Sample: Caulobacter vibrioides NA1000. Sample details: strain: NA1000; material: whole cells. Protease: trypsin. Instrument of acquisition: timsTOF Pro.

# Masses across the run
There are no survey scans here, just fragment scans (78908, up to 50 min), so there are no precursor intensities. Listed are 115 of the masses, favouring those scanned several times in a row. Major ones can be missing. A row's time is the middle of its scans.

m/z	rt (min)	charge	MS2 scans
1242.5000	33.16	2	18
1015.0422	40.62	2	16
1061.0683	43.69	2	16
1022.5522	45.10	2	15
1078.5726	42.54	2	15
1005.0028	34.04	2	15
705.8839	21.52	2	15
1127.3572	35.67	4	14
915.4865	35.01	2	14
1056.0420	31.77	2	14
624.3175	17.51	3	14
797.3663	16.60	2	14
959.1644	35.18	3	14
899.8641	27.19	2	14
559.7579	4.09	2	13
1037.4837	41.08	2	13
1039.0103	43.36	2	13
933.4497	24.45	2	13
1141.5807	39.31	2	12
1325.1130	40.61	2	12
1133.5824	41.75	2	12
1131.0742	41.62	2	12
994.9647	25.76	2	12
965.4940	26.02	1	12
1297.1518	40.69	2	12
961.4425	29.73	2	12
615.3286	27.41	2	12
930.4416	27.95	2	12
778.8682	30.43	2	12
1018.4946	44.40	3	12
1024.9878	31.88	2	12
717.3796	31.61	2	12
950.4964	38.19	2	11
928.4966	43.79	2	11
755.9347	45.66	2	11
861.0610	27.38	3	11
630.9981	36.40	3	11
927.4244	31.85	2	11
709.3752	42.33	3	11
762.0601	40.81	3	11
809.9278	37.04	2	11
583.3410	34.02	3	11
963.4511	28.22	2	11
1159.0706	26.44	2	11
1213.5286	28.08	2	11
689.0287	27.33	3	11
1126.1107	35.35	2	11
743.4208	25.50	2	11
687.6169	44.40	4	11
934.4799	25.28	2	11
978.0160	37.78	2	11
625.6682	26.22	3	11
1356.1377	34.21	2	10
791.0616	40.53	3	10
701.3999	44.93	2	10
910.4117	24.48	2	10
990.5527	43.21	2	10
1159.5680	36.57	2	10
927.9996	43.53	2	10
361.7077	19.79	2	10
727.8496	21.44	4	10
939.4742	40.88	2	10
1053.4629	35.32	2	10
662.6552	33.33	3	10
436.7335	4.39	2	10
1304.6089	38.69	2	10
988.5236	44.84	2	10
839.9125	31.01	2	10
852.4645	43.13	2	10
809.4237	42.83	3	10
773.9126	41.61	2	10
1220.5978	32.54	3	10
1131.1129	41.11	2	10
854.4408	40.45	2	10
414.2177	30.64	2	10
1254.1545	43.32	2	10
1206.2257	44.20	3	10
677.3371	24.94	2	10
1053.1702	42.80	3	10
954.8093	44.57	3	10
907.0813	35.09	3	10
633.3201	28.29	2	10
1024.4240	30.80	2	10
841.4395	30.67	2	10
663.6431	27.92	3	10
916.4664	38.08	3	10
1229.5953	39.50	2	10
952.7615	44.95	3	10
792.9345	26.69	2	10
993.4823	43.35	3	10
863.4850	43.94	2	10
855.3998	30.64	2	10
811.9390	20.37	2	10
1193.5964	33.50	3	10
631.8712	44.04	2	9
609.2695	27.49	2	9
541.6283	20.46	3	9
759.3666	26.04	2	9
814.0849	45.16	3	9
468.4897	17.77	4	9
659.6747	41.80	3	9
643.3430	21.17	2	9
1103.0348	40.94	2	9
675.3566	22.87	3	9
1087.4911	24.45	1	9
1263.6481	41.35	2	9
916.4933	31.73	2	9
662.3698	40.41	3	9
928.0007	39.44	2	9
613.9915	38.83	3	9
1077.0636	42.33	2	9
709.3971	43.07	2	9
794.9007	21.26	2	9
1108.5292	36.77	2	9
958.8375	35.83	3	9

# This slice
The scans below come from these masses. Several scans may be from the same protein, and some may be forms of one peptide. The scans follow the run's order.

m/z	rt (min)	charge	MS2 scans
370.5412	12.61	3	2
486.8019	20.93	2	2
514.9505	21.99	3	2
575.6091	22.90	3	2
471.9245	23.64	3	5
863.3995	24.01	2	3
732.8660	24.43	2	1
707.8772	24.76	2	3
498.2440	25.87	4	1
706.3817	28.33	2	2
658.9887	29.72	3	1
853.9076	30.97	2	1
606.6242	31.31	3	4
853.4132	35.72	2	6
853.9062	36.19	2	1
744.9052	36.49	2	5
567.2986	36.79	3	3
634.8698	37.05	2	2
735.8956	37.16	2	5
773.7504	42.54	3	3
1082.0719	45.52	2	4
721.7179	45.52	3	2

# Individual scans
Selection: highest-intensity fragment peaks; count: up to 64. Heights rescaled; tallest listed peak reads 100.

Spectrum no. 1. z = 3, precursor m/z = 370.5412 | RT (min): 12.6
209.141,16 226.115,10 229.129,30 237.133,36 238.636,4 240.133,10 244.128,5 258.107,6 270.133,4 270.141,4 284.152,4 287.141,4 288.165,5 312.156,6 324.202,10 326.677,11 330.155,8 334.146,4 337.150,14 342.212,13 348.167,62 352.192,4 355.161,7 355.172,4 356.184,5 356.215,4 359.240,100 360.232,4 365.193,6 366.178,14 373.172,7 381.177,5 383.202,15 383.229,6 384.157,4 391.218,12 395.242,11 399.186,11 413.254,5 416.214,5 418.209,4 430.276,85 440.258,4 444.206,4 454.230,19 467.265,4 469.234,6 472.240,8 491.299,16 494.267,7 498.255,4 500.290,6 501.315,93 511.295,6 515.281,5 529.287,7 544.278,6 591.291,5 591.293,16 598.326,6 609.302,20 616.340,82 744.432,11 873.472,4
Likeliest peptide: HVEKDAALAR [very high]
From: Chaperone protein ClpB (clpB, Q9A9T4)
Fragment assignments: [(209.141, "a2+"), (229.129, "y2-NH3+"), (237.133, "b2+"), (238.636, "b4-H2O++"), (244.128, "internal KD"), (258.107, "internal DAA"), (342.212, "y3-NH3+"), (348.167, "b3-H2O+"), (355.161, "internal EKD-H2O"), (359.240, "y3+"), (366.178, "b3+"), (373.172, "internal EKD"), (413.254, "y4-NH3+"), (430.276, "y4+"), (444.206, "internal EKDA"), (472.240, "internal VEKD"), (494.267, "b4+"), (501.315, "y5+"), (591.291, "b5-H2O+"), (598.326, "y6-H2O+"), (609.302, "b5+"), (616.340, "y6+"), (744.432, "y7+"), (873.472, "y8+")]

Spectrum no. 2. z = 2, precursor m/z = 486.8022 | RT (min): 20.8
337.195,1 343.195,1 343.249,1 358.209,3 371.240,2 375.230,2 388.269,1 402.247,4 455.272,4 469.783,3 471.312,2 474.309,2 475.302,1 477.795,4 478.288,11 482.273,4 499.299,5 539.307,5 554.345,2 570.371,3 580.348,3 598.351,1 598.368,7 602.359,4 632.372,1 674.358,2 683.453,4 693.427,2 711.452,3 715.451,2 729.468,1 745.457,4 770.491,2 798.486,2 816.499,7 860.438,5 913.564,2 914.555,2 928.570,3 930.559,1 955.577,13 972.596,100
Likeliest peptide: RTIQVLSR [very high]
From: Chaperone protein ClpB (clpB, Q9A9T4)
Fragment assignments: [(343.249, "a3+"), (358.209, "y3-NH3+"), (371.240, "b3+"), (375.230, "y3+"), (474.309, "y4+"), (477.795, "prec-H2O++"), (478.288, "prec-NH3++"), (482.273, "b4-NH3+"), (499.299, "b4+"), (570.371, "a5+"), (580.348, "b5-H2O+"), (598.368, "b5+"), (602.359, "y5+"), (683.453, "a6+"), (693.427, "b6-H2O+"), (711.452, "b6+"), (715.451, "y6+"), (770.491, "a7+"), (798.486, "b7+"), (816.499, "y7+"), (972.596, "prec+")]

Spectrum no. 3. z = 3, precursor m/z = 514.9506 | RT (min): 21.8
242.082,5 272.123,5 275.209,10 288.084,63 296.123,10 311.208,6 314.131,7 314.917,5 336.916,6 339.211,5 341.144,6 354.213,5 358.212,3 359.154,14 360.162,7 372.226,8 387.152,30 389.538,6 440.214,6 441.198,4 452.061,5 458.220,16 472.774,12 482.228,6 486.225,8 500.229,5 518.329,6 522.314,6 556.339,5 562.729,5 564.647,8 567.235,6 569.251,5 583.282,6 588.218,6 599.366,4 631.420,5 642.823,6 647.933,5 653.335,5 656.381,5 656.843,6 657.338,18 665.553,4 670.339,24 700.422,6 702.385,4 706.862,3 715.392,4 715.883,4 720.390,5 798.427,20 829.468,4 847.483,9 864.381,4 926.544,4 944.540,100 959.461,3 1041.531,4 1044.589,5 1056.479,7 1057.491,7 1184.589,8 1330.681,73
Likeliest peptide: IVN[Deamidated]GDVPESLKDKK [high]
From: Chaperone protein ClpB (clpB, Q9A9T4)
Fragment assignments: [(272.123, "internal VN[Deamidated]G"), (275.209, "y2+"), (288.084, "internal N[Deamidated]GD"), (372.226, "y3-H2O+"), (387.152, "internal VN[Deamidated]GD"), (441.198, "internal DVPE"), (472.774, "y8++"), (482.228, "b5-H2O+"), (500.229, "b5+"), (518.329, "y4+"), (522.314, "y9++"), (631.420, "y5+"), (656.843, "y12-H2O++"), (657.338, "y12-NH3++"), (670.339, "internal PESLKD"), (700.422, "y6-H2O+"), (706.862, "y13-NH3++"), (715.392, "y13++"), (829.468, "y7-H2O+"), (847.483, "y7+"), (926.544, "y8-H2O+"), (944.540, "y8+"), (1330.681, "y12+")]

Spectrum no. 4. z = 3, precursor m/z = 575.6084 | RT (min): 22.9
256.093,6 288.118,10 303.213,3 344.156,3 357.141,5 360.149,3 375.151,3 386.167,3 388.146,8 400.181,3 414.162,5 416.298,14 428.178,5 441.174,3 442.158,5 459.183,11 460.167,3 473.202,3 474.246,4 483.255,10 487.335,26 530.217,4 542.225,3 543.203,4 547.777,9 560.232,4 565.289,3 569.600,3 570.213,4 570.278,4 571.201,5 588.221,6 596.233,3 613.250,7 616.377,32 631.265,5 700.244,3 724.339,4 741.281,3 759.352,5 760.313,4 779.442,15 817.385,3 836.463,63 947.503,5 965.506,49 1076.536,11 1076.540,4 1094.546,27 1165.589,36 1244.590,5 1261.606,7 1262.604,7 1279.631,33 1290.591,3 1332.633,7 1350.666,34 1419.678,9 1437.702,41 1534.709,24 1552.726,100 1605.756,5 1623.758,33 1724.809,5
Likeliest peptide: TADSANAEEGYEALKR [very high]
From: Chaperone protein ClpB (clpB, Q9A9T4)
Fragment assignments: [(288.118, "b3+"), (303.213, "y2+"), (344.156, "internal SANA"), (357.141, "b4-H2O+"), (375.151, "b4+"), (386.167, "internal ANAE"), (388.146, "internal DSAN"), (416.298, "y3+"), (428.178, "b5-H2O+"), (474.246, "y8-H2O++"), (483.255, "y8++"), (487.335, "y4+"), (542.225, "b6-H2O+"), (543.203, "b6-NH3+"), (547.777, "y9++"), (560.232, "b6+"), (569.600, "prec-H2O+++"), (613.250, "b7-H2O+"), (616.377, "y5+"), (631.265, "b7+"), (760.313, "b8+"), (779.442, "y6+"), (836.463, "y7+"), (947.503, "y8-H2O+"), (965.506, "y8+"), (1076.536, "y9-H2O+"), (1094.546, "y9+"), (1165.589, "y10+"), (1261.606, "y11-H2O+"), (1262.604, "y11-NH3+"), (1279.631, "y11+"), (1350.666, "y12+"), (1419.678, "y13-H2O+"), (1437.702, "y13+"), (1534.709, "y14-H2O+"), (1552.726, "y14+"), (1605.756, "y15-H2O+"), (1623.758, "y15+"), (1724.809, "prec+")]

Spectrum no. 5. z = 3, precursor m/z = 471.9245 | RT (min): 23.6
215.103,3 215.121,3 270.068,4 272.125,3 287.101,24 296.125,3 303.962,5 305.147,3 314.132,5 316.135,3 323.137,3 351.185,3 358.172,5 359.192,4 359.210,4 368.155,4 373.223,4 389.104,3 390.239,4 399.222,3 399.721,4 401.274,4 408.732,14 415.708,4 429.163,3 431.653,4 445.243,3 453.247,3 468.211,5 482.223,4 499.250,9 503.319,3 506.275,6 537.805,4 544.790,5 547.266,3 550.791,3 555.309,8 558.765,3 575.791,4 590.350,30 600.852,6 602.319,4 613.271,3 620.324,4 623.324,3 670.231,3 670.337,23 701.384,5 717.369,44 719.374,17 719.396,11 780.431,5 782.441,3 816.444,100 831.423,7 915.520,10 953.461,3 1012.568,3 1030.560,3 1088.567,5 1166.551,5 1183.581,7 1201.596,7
Likeliest peptide: IVNGDVPESLKDK [very high]
From: Chaperone protein ClpB (clpB, Q9A9T4)
Fragment assignments: [(215.103, "internal DV"), (272.125, "internal GDV"), (287.101, "internal NGD"), (390.239, "y3+"), (399.721, "y7-H2O++"), (408.732, "y7++"), (482.223, "b5-NH3+"), (499.250, "b5+"), (503.319, "y4+"), (590.350, "y5+"), (701.384, "y6-H2O+"), (719.396, "y6+"), (816.444, "y7+"), (915.520, "y8+"), (1030.560, "y9+"), (1183.581, "y11-H2O+"), (1201.596, "y11+")]

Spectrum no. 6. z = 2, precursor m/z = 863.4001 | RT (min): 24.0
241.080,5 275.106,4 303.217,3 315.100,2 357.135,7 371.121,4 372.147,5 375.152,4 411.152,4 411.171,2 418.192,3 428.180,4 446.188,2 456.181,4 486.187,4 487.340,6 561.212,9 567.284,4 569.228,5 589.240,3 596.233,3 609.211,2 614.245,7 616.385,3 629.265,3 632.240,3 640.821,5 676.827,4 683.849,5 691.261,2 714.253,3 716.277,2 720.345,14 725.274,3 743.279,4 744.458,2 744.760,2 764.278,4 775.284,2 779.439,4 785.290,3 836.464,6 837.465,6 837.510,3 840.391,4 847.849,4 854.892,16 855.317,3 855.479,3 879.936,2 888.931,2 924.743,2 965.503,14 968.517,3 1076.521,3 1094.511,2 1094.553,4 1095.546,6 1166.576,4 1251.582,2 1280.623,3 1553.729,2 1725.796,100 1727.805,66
Against scan 4, this peptide measures about 0.98 Da heavier. Shared peaks include scan 4's b4+, y2+, y4+, y5+, y6+, y7+, y8+ and y9+. Moved by the same mass: that scan's b6+ to 561.212, y11+ to 1280.623, y14+ to 1553.729.
Likeliest peptide: TADSAN[Deamidated]AEEGYEALKR [moderate]
From: Chaperone protein ClpB (clpB, Q9A9T4), if the peptide is right
Fragment assignments: [(303.217, "y2+"), (357.135, "b4-H2O+"), (375.152, "b4+"), (428.180, "b5-H2O+"), (446.188, "b5+"), (487.340, "y4+"), (561.212, "b6+"), (614.245, "b7-H2O+"), (616.385, "y5+"), (640.821, "y11++"), (743.279, "b8-H2O+"), (779.439, "y6+"), (836.464, "y7+"), (837.465, "y7+ 13C"), (854.892, "prec-NH3++"), (965.503, "y8+"), (1076.521, "y9-H2O+"), (1094.553, "y9+"), (1280.623, "y11+"), (1553.729, "y14+"), (1725.796, "prec+")]

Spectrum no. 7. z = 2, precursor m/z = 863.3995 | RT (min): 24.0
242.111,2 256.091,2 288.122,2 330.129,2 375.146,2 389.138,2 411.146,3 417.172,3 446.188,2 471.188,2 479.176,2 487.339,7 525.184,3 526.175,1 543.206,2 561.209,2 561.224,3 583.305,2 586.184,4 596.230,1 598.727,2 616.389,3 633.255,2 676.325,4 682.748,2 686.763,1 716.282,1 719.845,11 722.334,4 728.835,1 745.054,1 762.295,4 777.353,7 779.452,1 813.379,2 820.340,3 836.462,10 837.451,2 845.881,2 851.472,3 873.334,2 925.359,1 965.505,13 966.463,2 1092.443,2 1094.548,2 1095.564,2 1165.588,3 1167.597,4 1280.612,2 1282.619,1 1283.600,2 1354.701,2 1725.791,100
Relative to scan 4, the neutral mass is about 0.98 Da heavier. Recurring here: scan 4's b4+, y4+, y5+, y6+, y7+, y8+, y9+ and y10+. Moved by the same mass: scan 4's b6+ to 561.209, y11+ to 1280.612.
Likeliest peptide: TADSAN[Deamidated]AEEGYEALKR [very high]
From: Chaperone protein ClpB (clpB, Q9A9T4)
Fragment assignments: [(288.122, "b3+"), (330.129, "internal AEE"), (375.146, "b4+"), (446.188, "b5+"), (479.176, "internal EEGY"), (487.339, "y4+"), (543.206, "b6-H2O+"), (561.209, "b6+"), (583.305, "y10++"), (616.389, "y5+"), (676.325, "y12++"), (719.845, "y13++"), (777.353, "y14++"), (779.452, "y6+"), (836.462, "y7+"), (965.505, "y8+"), (1094.548, "y9+"), (1165.588, "y10+"), (1280.612, "y11+"), (1725.791, "prec+")]

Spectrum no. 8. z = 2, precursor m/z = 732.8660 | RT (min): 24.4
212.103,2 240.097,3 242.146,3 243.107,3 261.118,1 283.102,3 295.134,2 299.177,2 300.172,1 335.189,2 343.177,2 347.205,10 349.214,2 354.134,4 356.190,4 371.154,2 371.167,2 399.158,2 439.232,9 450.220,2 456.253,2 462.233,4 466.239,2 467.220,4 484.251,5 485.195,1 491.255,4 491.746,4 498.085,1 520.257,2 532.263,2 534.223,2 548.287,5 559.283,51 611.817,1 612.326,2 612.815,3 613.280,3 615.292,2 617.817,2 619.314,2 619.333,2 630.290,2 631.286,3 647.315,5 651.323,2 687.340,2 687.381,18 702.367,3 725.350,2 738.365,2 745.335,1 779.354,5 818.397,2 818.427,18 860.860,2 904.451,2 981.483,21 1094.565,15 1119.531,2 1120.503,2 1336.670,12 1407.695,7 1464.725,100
Likeliest peptide: GAGGQLYMKPDTAR [very high]
From: Chaperone protein ClpB (clpB, Q9A9T4)
Fragment assignments: [(243.107, "b4+"), (347.205, "y3+"), (371.167, "b5+"), (456.253, "a6+"), (462.233, "y4+"), (466.239, "b6-H2O+"), (467.220, "b6-NH3+"), (484.251, "b6+"), (520.257, "internal YMKP"), (559.283, "y5+"), (611.817, "y10++"), (630.290, "b7-NH3+"), (647.315, "b7+"), (687.381, "y6+"), (818.427, "y7+"), (981.483, "y8+"), (1094.565, "y9+"), (1336.670, "y12+"), (1407.695, "y13+"), (1464.725, "prec+")]

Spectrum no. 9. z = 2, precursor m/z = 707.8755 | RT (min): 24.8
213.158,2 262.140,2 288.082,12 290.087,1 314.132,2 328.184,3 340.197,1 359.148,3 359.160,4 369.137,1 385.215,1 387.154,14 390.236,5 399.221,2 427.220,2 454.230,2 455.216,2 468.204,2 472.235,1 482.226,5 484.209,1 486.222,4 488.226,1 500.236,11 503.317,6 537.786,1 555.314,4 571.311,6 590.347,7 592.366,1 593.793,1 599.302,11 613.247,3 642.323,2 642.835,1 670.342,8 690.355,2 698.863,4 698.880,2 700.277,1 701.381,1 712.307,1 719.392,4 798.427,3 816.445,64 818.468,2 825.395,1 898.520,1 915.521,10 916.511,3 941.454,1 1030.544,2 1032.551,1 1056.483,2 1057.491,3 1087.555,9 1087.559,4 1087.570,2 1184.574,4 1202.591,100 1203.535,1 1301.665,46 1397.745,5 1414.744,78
Relative to scan 5, the neutral mass is about 0.98 Da heavier. The peaks in common include that scan's y3+, y4+, y5+, y6+, y7+, y8+ and y9+. Moved by the same mass: scan 5's b5+ to 500.236, y11+ to 1202.591.
Likeliest peptide: IVN[Deamidated]GDVPESLKDK [very high]
From: Chaperone protein ClpB (clpB, Q9A9T4)
Fragment assignments: [(213.158, "b2+"), (262.140, "y2+"), (288.082, "internal N[Deamidated]GD"), (314.132, "internal PES"), (328.184, "b3+"), (385.215, "b4+"), (387.154, "internal VN[Deamidated]GD"), (390.236, "y3+"), (427.220, "internal PESL"), (482.226, "b5-H2O+"), (500.236, "b5+"), (503.317, "y4+"), (555.314, "internal PESLK"), (571.311, "a6+"), (590.347, "y5+"), (599.302, "b6+"), (642.323, "y12-H2O++"), (670.342, "internal PESLKD"), (698.863, "prec-H2O++"), (701.381, "y6-H2O+"), (719.392, "y6+"), (798.427, "y7-H2O+"), (816.445, "y7+"), (825.395, "b8+"), (915.521, "y8+"), (1030.544, "y9+"), (1087.559, "y10+"), (1184.574, "y11-H2O+"), (1202.591, "y11+"), (1301.665, "y12+"), (1414.744, "prec+")]

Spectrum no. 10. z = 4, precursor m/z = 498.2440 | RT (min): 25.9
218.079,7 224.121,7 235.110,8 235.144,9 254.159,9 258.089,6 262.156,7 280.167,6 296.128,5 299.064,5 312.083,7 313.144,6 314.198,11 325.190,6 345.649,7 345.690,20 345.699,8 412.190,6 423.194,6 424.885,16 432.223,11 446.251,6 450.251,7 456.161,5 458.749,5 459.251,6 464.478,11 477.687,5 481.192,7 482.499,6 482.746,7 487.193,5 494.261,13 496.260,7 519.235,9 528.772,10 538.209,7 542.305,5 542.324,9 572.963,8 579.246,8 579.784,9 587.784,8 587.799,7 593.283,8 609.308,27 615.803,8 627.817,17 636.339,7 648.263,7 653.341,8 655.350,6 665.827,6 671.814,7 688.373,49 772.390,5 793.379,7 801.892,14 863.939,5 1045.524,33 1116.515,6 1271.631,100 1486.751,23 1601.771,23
Likeliest peptide: M[Oxidation]QIDSKPEELDEIDRR [very high]
From: Chaperone protein ClpB (clpB, Q9A9T4)
Fragment assignments: [(258.089, "b2-H2O+"), (280.167, "y4++"), (314.198, "y2-NH3+"), (325.190, "b3-CH4SO+"), (446.251, "y3+"), (458.749, "y7++"), (459.251, "y7++ 13C"), (487.193, "b4-NH3+"), (496.260, "y12+++"), (542.305, "y4-NH3+"), (587.784, "y9++"), (688.373, "y5+"), (1045.524, "y8+"), (1271.631, "y10+"), (1486.751, "y12+"), (1601.771, "y13+")]

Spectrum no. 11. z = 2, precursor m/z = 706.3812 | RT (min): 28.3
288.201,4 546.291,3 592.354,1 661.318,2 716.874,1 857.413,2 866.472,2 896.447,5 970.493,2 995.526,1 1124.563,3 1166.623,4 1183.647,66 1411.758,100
Likeliest peptide: LDPVIGRDEEIR [high]
From: Chaperone protein ClpB (clpB, Q9A9T4)
Fragment assignments: [(288.201, "y2+"), (546.291, "y4+"), (661.318, "y5+"), (857.413, "y7-NH3+"), (866.472, "b8+"), (970.493, "y8-NH3+"), (995.526, "b9+"), (1124.563, "b10+"), (1166.623, "y10-NH3+"), (1183.647, "y10+"), (1411.758, "prec+")]

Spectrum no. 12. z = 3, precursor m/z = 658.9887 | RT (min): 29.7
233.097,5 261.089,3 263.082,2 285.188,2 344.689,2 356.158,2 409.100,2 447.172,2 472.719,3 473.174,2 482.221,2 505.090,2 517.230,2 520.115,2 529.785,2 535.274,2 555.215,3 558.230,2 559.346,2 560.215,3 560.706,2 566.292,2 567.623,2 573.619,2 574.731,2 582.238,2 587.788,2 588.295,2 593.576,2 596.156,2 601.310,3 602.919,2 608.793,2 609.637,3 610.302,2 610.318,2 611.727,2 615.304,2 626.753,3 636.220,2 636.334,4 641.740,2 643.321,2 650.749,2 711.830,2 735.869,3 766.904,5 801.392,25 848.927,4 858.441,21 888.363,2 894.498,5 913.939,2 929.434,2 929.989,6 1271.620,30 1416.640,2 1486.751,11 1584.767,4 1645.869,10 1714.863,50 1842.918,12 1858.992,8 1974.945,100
Likeliest peptide: MQIDSKPEELDEIDRR as its M+1 isotope [very low]
From: Chaperone protein ClpB (clpB, Q9A9T4), if the peptide is right
Fragment assignments: [(344.689, "y5++"), (587.788, "y9++"), (588.295, "y9++ 13C"), (801.392, "y13++"), (848.927, "y14-H2O++"), (929.434, "b8+"), (1271.620, "y10+"), (1486.751, "y12+"), (1714.863, "y14+"), (1842.918, "y15+")]

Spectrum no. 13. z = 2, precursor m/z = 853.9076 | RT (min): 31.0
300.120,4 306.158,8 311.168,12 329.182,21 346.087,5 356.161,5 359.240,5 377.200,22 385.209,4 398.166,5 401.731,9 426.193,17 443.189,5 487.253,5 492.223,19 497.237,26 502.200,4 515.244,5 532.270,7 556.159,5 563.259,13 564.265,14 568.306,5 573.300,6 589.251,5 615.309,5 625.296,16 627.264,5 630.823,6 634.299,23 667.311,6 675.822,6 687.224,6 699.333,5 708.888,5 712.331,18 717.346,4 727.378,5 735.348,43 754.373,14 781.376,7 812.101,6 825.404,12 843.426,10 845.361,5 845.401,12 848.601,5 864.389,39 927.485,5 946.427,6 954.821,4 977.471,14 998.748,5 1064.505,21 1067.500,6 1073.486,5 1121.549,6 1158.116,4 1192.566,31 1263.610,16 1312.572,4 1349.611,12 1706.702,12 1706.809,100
Likeliest peptide: EAGVSAQSLETAAN[Deamidated]AMR [very high]
From: Chaperone protein ClpB (clpB, Q9A9T4)
Fragment assignments: [(306.158, "y2+"), (329.182, "internal QSL"), (377.200, "y3+"), (426.193, "b5-H2O+"), (487.253, "a6+"), (492.223, "y4+"), (497.237, "b6-H2O+"), (515.244, "b6+"), (563.259, "y5+"), (625.296, "b7-H2O+"), (634.299, "y6+"), (667.311, "y13-NH3++"), (675.822, "y13++"), (712.331, "b8-H2O+"), (717.346, "y7-H2O+"), (735.348, "y7+"), (825.404, "b9-H2O+"), (843.426, "b9+"), (845.401, "prec-NH3++"), (864.389, "y8+"), (977.471, "y9+"), (1064.505, "y10+"), (1192.566, "y11+"), (1263.610, "y12+"), (1706.809, "prec+")]

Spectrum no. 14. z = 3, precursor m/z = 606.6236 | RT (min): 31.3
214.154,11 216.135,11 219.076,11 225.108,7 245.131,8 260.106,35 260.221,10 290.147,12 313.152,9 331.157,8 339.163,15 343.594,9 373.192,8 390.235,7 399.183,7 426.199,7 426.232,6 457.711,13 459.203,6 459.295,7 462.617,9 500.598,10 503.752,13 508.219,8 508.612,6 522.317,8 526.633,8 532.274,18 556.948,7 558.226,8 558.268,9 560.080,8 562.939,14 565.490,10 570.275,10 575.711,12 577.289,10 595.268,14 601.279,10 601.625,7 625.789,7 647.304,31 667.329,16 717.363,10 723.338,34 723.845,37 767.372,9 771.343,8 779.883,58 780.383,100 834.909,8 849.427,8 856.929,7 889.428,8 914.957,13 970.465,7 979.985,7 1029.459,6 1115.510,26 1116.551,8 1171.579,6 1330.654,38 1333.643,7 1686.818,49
Likeliest peptide: MQIDSKPEELDEIDR [very high]
From: Chaperone protein ClpB (clpB, Q9A9T4)
Fragment assignments: [(260.106, "b2+"), (290.147, "y2+"), (373.192, "b3+"), (532.274, "y4+"), (558.226, "b5-NH3+"), (558.268, "y9++"), (577.289, "b10-H2O++"), (647.304, "y5+"), (723.338, "y12++"), (723.845, "y12++ 13C"), (779.883, "y13++"), (780.383, "y13++ 13C"), (834.909, "y14-H2O++"), (889.428, "y7+"), (1115.510, "y9+"), (1171.579, "b10+"), (1330.654, "y11+"), (1686.818, "y14+")]

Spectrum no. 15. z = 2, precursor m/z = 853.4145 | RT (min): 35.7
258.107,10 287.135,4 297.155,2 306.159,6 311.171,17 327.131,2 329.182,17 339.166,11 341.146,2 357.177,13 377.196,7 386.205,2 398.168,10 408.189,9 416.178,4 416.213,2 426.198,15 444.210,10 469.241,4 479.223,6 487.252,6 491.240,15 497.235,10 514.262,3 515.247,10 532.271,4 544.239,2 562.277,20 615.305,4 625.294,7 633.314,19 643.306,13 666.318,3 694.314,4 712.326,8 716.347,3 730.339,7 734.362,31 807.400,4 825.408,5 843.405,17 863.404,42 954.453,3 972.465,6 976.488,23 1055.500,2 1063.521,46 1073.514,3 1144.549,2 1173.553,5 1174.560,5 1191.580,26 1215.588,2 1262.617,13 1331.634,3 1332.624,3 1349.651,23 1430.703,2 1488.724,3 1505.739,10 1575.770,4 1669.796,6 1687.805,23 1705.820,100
Relative to scan 13, this peptide measures about 0.99 Da lighter. Shared peaks include scan 13's b6+, y2+ and y3+. Moved by the same mass: scan 13's y4+ to 491.240, y5+ to 562.277, y6+ to 633.314, y7+ to 734.362, y8+ to 863.404.
Likeliest peptide: EAGVSAQSLETAANAMR [very high]
From: Chaperone protein ClpB (clpB, Q9A9T4)
Fragment assignments: [(258.107, "b3+"), (287.135, "internal SAQ"), (306.159, "y2+"), (329.182, "a4+"), (339.166, "b4-H2O+"), (357.177, "b4+"), (377.196, "y3+"), (386.205, "internal VSAQ"), (416.213, "a5+"), (426.198, "b5-H2O+"), (444.210, "b5+"), (487.252, "a6+"), (491.240, "y4+"), (497.235, "b6-H2O+"), (515.247, "b6+"), (562.277, "y5+"), (625.294, "b7-H2O+"), (633.314, "y6+"), (643.306, "b7+"), (666.318, "y13-H2O++"), (712.326, "b8-H2O+"), (716.347, "y7-H2O+"), (730.339, "b8+"), (734.362, "y7+"), (825.408, "b9-H2O+"), (863.404, "y8+"), (954.453, "b10-H2O+"), (972.465, "b10+"), (976.488, "y9+"), (1055.500, "b11-H2O+"), (1063.521, "y10+"), (1073.514, "b11+"), (1144.549, "b12+"), (1174.560, "y11-NH3+"), (1191.580, "y11+"), (1215.588, "b13+"), (1262.617, "y12+"), (1331.634, "y13-H2O+"), (1332.624, "y13-NH3+"), (1349.651, "y13+"), (1430.703, "y14-H2O+"), (1488.724, "y15-NH3+"), (1505.739, "y15+"), (1705.820, "prec+")]

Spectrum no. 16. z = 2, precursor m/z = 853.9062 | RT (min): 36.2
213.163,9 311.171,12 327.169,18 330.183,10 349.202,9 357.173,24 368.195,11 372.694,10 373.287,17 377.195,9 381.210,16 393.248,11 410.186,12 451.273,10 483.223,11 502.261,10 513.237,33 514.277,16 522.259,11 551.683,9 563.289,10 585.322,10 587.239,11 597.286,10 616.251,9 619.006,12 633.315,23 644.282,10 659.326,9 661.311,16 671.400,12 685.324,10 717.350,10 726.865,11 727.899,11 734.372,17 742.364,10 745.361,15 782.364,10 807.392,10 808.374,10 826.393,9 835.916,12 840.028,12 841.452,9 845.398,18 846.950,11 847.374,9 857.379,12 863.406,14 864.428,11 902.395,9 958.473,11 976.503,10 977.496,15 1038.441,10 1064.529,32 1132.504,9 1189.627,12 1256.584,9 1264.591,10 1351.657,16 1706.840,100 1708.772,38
Relative to scan 15, the neutral mass is about 0.98 Da heavier. Shared peaks include scan 15's b4+, y3+, y6+, y7+, y8+ and y9+. Moved by the same mass: that scan's b7+ to 644.282.
Likeliest peptide: EAGVSAQ[Deamidated]SLETAANAMR [moderate]
From: Chaperone protein ClpB (clpB, Q9A9T4), if the peptide is right
Fragment assignments: [(357.173, "b4+"), (377.195, "y3+"), (633.315, "y6+"), (644.282, "b7+"), (734.372, "y7+"), (745.361, "y15-NH3++"), (826.393, "b9-H2O+"), (845.398, "prec-NH3++"), (863.406, "y8+"), (958.473, "y9-H2O+"), (976.503, "y9+")]

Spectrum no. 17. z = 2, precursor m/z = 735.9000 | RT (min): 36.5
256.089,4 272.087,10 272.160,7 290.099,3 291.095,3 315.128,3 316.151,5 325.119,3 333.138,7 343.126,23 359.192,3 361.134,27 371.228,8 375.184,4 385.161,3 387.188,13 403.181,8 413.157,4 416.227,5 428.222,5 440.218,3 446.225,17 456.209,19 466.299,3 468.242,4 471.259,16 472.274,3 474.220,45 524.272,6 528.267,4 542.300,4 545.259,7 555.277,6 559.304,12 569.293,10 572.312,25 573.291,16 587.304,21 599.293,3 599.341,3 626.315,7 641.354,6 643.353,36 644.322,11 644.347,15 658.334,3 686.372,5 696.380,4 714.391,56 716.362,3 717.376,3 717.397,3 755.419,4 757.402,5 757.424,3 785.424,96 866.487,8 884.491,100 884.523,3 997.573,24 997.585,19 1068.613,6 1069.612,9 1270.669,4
Likeliest peptide: ISDSAIVAAATLS[Dehydrated]NR [moderate]; alternatively ISDSAIVAAAT[Dehydrated]LSNR [very low]
From: Chaperone protein ClpB (clpB, Q9A9T4)
Fragment assignments under the best match: [(272.087, "internal SDS-H2O"), (272.160, "internal SAI"), (290.099, "internal SDS"), (316.151, "b3+"), (361.134, "internal SDSA"), (371.228, "internal SAIV"), (375.184, "a4+"), (387.188, "internal DSAI"), (403.181, "b4+"), (446.225, "a5+"), (456.209, "b5-H2O+"), (471.259, "y4+"), (474.220, "b5+"), (559.304, "a6+"), (569.293, "b6-H2O+"), (572.312, "y5+"), (587.304, "b6+"), (626.315, "y6-NH3+"), (643.353, "y6+"), (686.372, "b7+"), (696.380, "y7-H2O+"), (714.391, "y7+"), (757.402, "b8+"), (785.424, "y8+"), (866.487, "y9-H2O+"), (884.491, "y9+"), (997.573, "y10+"), (1068.613, "y11+"), (1270.669, "y13+")]

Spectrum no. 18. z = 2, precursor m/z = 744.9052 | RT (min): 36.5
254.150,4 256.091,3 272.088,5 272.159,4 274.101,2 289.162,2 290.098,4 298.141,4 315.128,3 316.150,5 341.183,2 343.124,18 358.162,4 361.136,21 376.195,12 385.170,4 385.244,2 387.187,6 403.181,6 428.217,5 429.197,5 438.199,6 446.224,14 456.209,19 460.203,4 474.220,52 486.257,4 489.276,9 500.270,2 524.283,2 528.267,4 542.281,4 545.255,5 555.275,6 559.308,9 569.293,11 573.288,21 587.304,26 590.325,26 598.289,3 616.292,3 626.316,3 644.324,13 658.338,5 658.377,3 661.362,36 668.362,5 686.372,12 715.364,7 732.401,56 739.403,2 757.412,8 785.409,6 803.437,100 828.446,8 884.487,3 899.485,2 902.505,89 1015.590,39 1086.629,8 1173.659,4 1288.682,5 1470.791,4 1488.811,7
Likeliest peptide: ISDSAIVAAATLSNR [very high]
From: Chaperone protein ClpB (clpB, Q9A9T4)
Fragment assignments: [(254.150, "internal SAI-H2O"), (256.091, "internal DSA-H2O"), (272.088, "internal SDS-H2O"), (272.159, "internal SAI"), (274.101, "internal DSA"), (289.162, "y2+"), (290.098, "internal SDS"), (298.141, "b3-H2O+"), (316.150, "b3+"), (361.136, "internal SDSA"), (376.195, "y3+"), (385.170, "b4-H2O+"), (387.187, "internal DSAI"), (403.181, "b4+"), (446.224, "a5+"), (456.209, "b5-H2O+"), (474.220, "b5+"), (489.276, "y4+"), (559.308, "a6+"), (569.293, "b6-H2O+"), (587.304, "b6+"), (590.325, "y5+"), (658.377, "a7+"), (661.362, "y6+"), (668.362, "b7-H2O+"), (686.372, "b7+"), (732.401, "y7+"), (739.403, "b8-H2O+"), (757.412, "b8+"), (803.437, "y8+"), (828.446, "b9+"), (884.487, "y9-H2O+"), (899.485, "b10+"), (902.505, "y9+"), (1015.590, "y10+"), (1086.629, "y11+"), (1173.659, "y12+"), (1288.682, "y13+"), (1488.811, "prec+")]

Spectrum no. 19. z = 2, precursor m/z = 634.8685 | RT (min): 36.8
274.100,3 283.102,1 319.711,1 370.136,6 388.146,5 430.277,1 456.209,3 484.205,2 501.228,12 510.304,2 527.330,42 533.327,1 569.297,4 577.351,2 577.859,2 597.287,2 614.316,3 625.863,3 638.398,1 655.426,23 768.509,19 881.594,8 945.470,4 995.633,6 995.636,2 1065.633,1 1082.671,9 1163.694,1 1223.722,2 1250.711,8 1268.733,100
Likeliest peptide: DASNLLKPALAR [very high]
From: Chaperone protein ClpB (clpB, Q9A9T4)
Fragment assignments: [(274.100, "b3+"), (370.136, "b4-H2O+"), (388.146, "b4+"), (430.277, "y4+"), (484.205, "b5-NH3+"), (501.228, "b5+"), (510.304, "y5-NH3+"), (527.330, "y5+"), (533.327, "y10-NH3++"), (577.351, "y11++"), (597.287, "b6-NH3+"), (614.316, "b6+"), (625.863, "prec-H2O++"), (638.398, "y6-NH3+"), (655.426, "y6+"), (768.509, "y7+"), (881.594, "y8+"), (995.636, "y9+"), (1065.633, "y10-NH3+"), (1082.671, "y10+"), (1268.733, "prec+")]

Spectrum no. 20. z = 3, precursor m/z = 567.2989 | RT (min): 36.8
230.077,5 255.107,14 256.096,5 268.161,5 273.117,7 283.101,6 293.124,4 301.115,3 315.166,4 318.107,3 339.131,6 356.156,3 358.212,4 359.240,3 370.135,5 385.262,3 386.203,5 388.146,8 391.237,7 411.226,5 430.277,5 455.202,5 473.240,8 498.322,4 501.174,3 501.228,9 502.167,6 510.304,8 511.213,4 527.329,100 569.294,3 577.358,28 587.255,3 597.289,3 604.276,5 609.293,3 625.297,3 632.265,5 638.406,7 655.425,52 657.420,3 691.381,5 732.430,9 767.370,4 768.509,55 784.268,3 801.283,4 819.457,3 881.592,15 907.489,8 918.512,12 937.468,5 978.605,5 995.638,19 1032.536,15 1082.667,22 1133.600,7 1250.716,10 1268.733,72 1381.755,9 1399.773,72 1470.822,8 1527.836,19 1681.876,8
Relative to scan 19, the neutral mass is about 431.15 Da heavier. Recurring here: that scan's y4+, y5+, y6+, y7+, y8+, y9+, y10+ and y11++.
Likeliest peptide: GDGAMDASNLLKPALAR [very high]
From: Chaperone protein ClpB (clpB, Q9A9T4)
Fragment assignments: [(230.077, "b3+"), (283.101, "b4-H2O+"), (301.115, "b4+"), (315.166, "internal SNL"), (359.240, "y3+"), (386.203, "internal ASNL"), (388.146, "internal DASN"), (430.277, "y4+"), (498.322, "y9++"), (510.304, "y5-NH3+"), (527.329, "y5+"), (577.358, "y11++"), (655.425, "y6+"), (691.381, "y13-H2O++"), (768.509, "y7+"), (801.283, "b9-H2O+"), (881.592, "y8+"), (978.605, "y9-NH3+"), (995.638, "y9+"), (1082.667, "y10+"), (1250.716, "y12-H2O+"), (1268.733, "y12+"), (1381.755, "y13-H2O+"), (1399.773, "y13+"), (1470.822, "y14+"), (1527.836, "y15+")]

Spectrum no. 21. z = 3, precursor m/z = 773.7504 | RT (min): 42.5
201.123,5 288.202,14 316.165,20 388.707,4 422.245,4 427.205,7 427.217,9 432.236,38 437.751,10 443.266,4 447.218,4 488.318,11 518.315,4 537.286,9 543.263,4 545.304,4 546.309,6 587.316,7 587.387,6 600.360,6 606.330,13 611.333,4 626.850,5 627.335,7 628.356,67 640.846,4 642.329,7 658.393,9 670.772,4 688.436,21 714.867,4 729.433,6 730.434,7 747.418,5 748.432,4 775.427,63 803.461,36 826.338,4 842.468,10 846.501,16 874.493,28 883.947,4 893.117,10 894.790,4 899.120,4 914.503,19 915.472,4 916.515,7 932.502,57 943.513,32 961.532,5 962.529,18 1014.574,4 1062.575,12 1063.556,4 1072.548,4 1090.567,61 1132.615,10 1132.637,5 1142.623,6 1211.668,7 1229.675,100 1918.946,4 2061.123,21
Likeliest peptide: RFQPVFVSEPTVEDTVSILR [very high]
From: Chaperone protein ClpB (clpB, Q9A9T4)
Fragment assignments: [(201.123, "internal TV"), (288.202, "y2+"), (427.217, "internal EPTV"), (432.236, "b3+"), (437.751, "b7++"), (443.266, "internal PVFV"), (488.318, "y4+"), (587.387, "y5+"), (600.360, "a5+"), (606.330, "y11-H2O++"), (611.333, "b5-NH3+"), (628.356, "b5+"), (688.436, "y6+"), (714.867, "y13-NH3++"), (775.427, "b6+"), (803.461, "y7+"), (846.501, "a7+"), (874.493, "b7+"), (914.503, "y8-H2O+"), (915.472, "y8-NH3+"), (932.502, "y8+"), (943.513, "b8-H2O+"), (961.532, "b8+"), (1062.575, "a9+"), (1072.548, "b9-H2O+"), (1090.567, "b9+"), (1132.615, "y10+"), (1211.668, "y11-H2O+"), (1229.675, "y11+"), (1918.946, "b17+")]

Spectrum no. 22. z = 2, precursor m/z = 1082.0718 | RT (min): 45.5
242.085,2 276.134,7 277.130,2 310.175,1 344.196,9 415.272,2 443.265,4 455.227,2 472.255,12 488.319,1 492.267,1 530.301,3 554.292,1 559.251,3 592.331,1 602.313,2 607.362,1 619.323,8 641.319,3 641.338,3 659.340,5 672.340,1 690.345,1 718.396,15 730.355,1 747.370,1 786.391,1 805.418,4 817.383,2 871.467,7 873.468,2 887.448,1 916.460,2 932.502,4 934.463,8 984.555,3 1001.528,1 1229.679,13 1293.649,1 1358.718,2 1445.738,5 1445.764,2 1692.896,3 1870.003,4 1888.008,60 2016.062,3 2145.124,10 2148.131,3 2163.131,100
Against scan 21, this peptide measures about 156.10 Da lighter. Shared peaks include scan 21's y4+, y8+ and y11+. Moved by the same mass: scan 21's b3+ to 276.134 (b2+ here), b5+ to 472.255 (b4+ here), b6+ to 619.323 (b5+ here), b7+ to 718.396 (b6+ here), b8+ to 805.418 (b7+ here).
Likeliest peptide: FQPVFVSEPTVEDTVSILR [very high]
From: Chaperone protein ClpB (clpB, Q9A9T4)
Fragment assignments: [(276.134, "b2+"), (344.196, "internal PVF"), (443.265, "internal PVFV"), (455.227, "b4-NH3+"), (472.255, "b4+"), (488.319, "y4+"), (619.323, "b5+"), (659.340, "internal PVFVSE"), (718.396, "b6+"), (805.418, "b7+"), (916.460, "b8-H2O+"), (932.502, "y8+"), (934.463, "b8+"), (1229.679, "y11+"), (1358.718, "y12+"), (1445.738, "y13+"), (1870.003, "y17-H2O+"), (1888.008, "y17+"), (2016.062, "y18+"), (2163.131, "prec+")]

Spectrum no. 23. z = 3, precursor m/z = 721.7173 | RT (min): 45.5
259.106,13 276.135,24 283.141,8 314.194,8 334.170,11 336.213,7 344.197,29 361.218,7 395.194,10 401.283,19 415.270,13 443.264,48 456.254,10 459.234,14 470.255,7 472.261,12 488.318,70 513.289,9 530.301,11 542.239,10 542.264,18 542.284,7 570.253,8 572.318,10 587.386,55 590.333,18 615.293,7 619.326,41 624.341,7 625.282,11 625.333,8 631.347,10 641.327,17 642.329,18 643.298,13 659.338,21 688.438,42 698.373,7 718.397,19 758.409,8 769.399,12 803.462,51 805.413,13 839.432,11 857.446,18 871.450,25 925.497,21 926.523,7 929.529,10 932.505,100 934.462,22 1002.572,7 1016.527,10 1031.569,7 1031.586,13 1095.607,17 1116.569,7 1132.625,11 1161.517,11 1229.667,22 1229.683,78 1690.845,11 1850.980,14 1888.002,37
Same neutral mass as scan 22, at another charge and at about the same time. Recurring here: scan 22's b5+, b6+, b7+, b8+, y4+, y8+, y11+ and y17+.
Likeliest peptide: FQPVFVSEPTVEDTVSILR [very high]
From: Chaperone protein ClpB (clpB, Q9A9T4)
Fragment assignments: [(259.106, "b2-NH3+"), (276.135, "b2+"), (336.213, "y6-NH3++"), (344.197, "internal PVF"), (401.283, "y3+"), (443.264, "internal PVFV"), (472.261, "b4+"), (488.318, "y4+"), (530.301, "internal PVFVS"), (587.386, "y5+"), (619.326, "b5+"), (643.298, "internal PTVEDT"), (659.338, "internal PVFVSE"), (688.438, "y6+"), (718.397, "b6+"), (803.462, "y7+"), (805.413, "b7+"), (932.505, "y8+"), (934.462, "b8+"), (1031.569, "y9+"), (1132.625, "y10+"), (1229.667, "y11+"), (1888.002, "y17+")]

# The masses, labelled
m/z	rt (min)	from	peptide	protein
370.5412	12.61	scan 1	HVEKDAALAR	clpB
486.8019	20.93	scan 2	RTIQVLSR	clpB
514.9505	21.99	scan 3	IVN[Deamidated]GDVPESLKDKK	clpB
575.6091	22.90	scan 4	TADSANAEEGYEALKR	clpB
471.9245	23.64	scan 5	IVNGDVPESLKDK	clpB
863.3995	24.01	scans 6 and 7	TADSAN[Deamidated]AEEGYEALKR	clpB
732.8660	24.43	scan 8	GAGGQLYMKPDTAR	clpB
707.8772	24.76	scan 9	IVN[Deamidated]GDVPESLKDK	clpB
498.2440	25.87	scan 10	M[Oxidation]QIDSKPEELDEIDRR	clpB
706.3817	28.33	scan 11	LDPVIGRDEEIR	clpB
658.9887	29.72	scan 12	MQIDSKPEELDEIDRR as its M+1 isotope (only a guess)	clpB, if the peptide is right
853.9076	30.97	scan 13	EAGVSAQSLETAAN[Deamidated]AMR	clpB
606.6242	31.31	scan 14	MQIDSKPEELDEIDR	clpB
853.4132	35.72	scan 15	EAGVSAQSLETAANAMR	clpB
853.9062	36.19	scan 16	EAGVSAQ[Deamidated]SLETAANAMR (uncertain)	clpB, if the peptide is right
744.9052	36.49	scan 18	ISDSAIVAAATLSNR	clpB
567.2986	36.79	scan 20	GDGAMDASNLLKPALAR	clpB
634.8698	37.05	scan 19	DASNLLKPALAR	clpB
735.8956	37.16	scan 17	ISDSAIVAAATLS[Dehydrated]NR (site uncertain)	clpB
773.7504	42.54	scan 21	RFQPVFVSEPTVEDTVSILR	clpB
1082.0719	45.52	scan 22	FQPVFVSEPTVEDTVSILR	clpB
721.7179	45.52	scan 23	FQPVFVSEPTVEDTVSILR	clpB

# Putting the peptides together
- Scans 1, 2, 3, 4, 5, 7, 8, 9, 10, 11, 13, 14, 15, 17, 18, 19, 20, 21, 22 and 23: 15 peptides of Chaperone protein ClpB (clpB, Q9A9T4). These scans cover residues 76-89, 128-144, 148-163, 177-196, 223-236, 289-305, 322-351, 365-379 and 403-418 of its 859 residues. Scans 6, 12 and 16 may belong here too.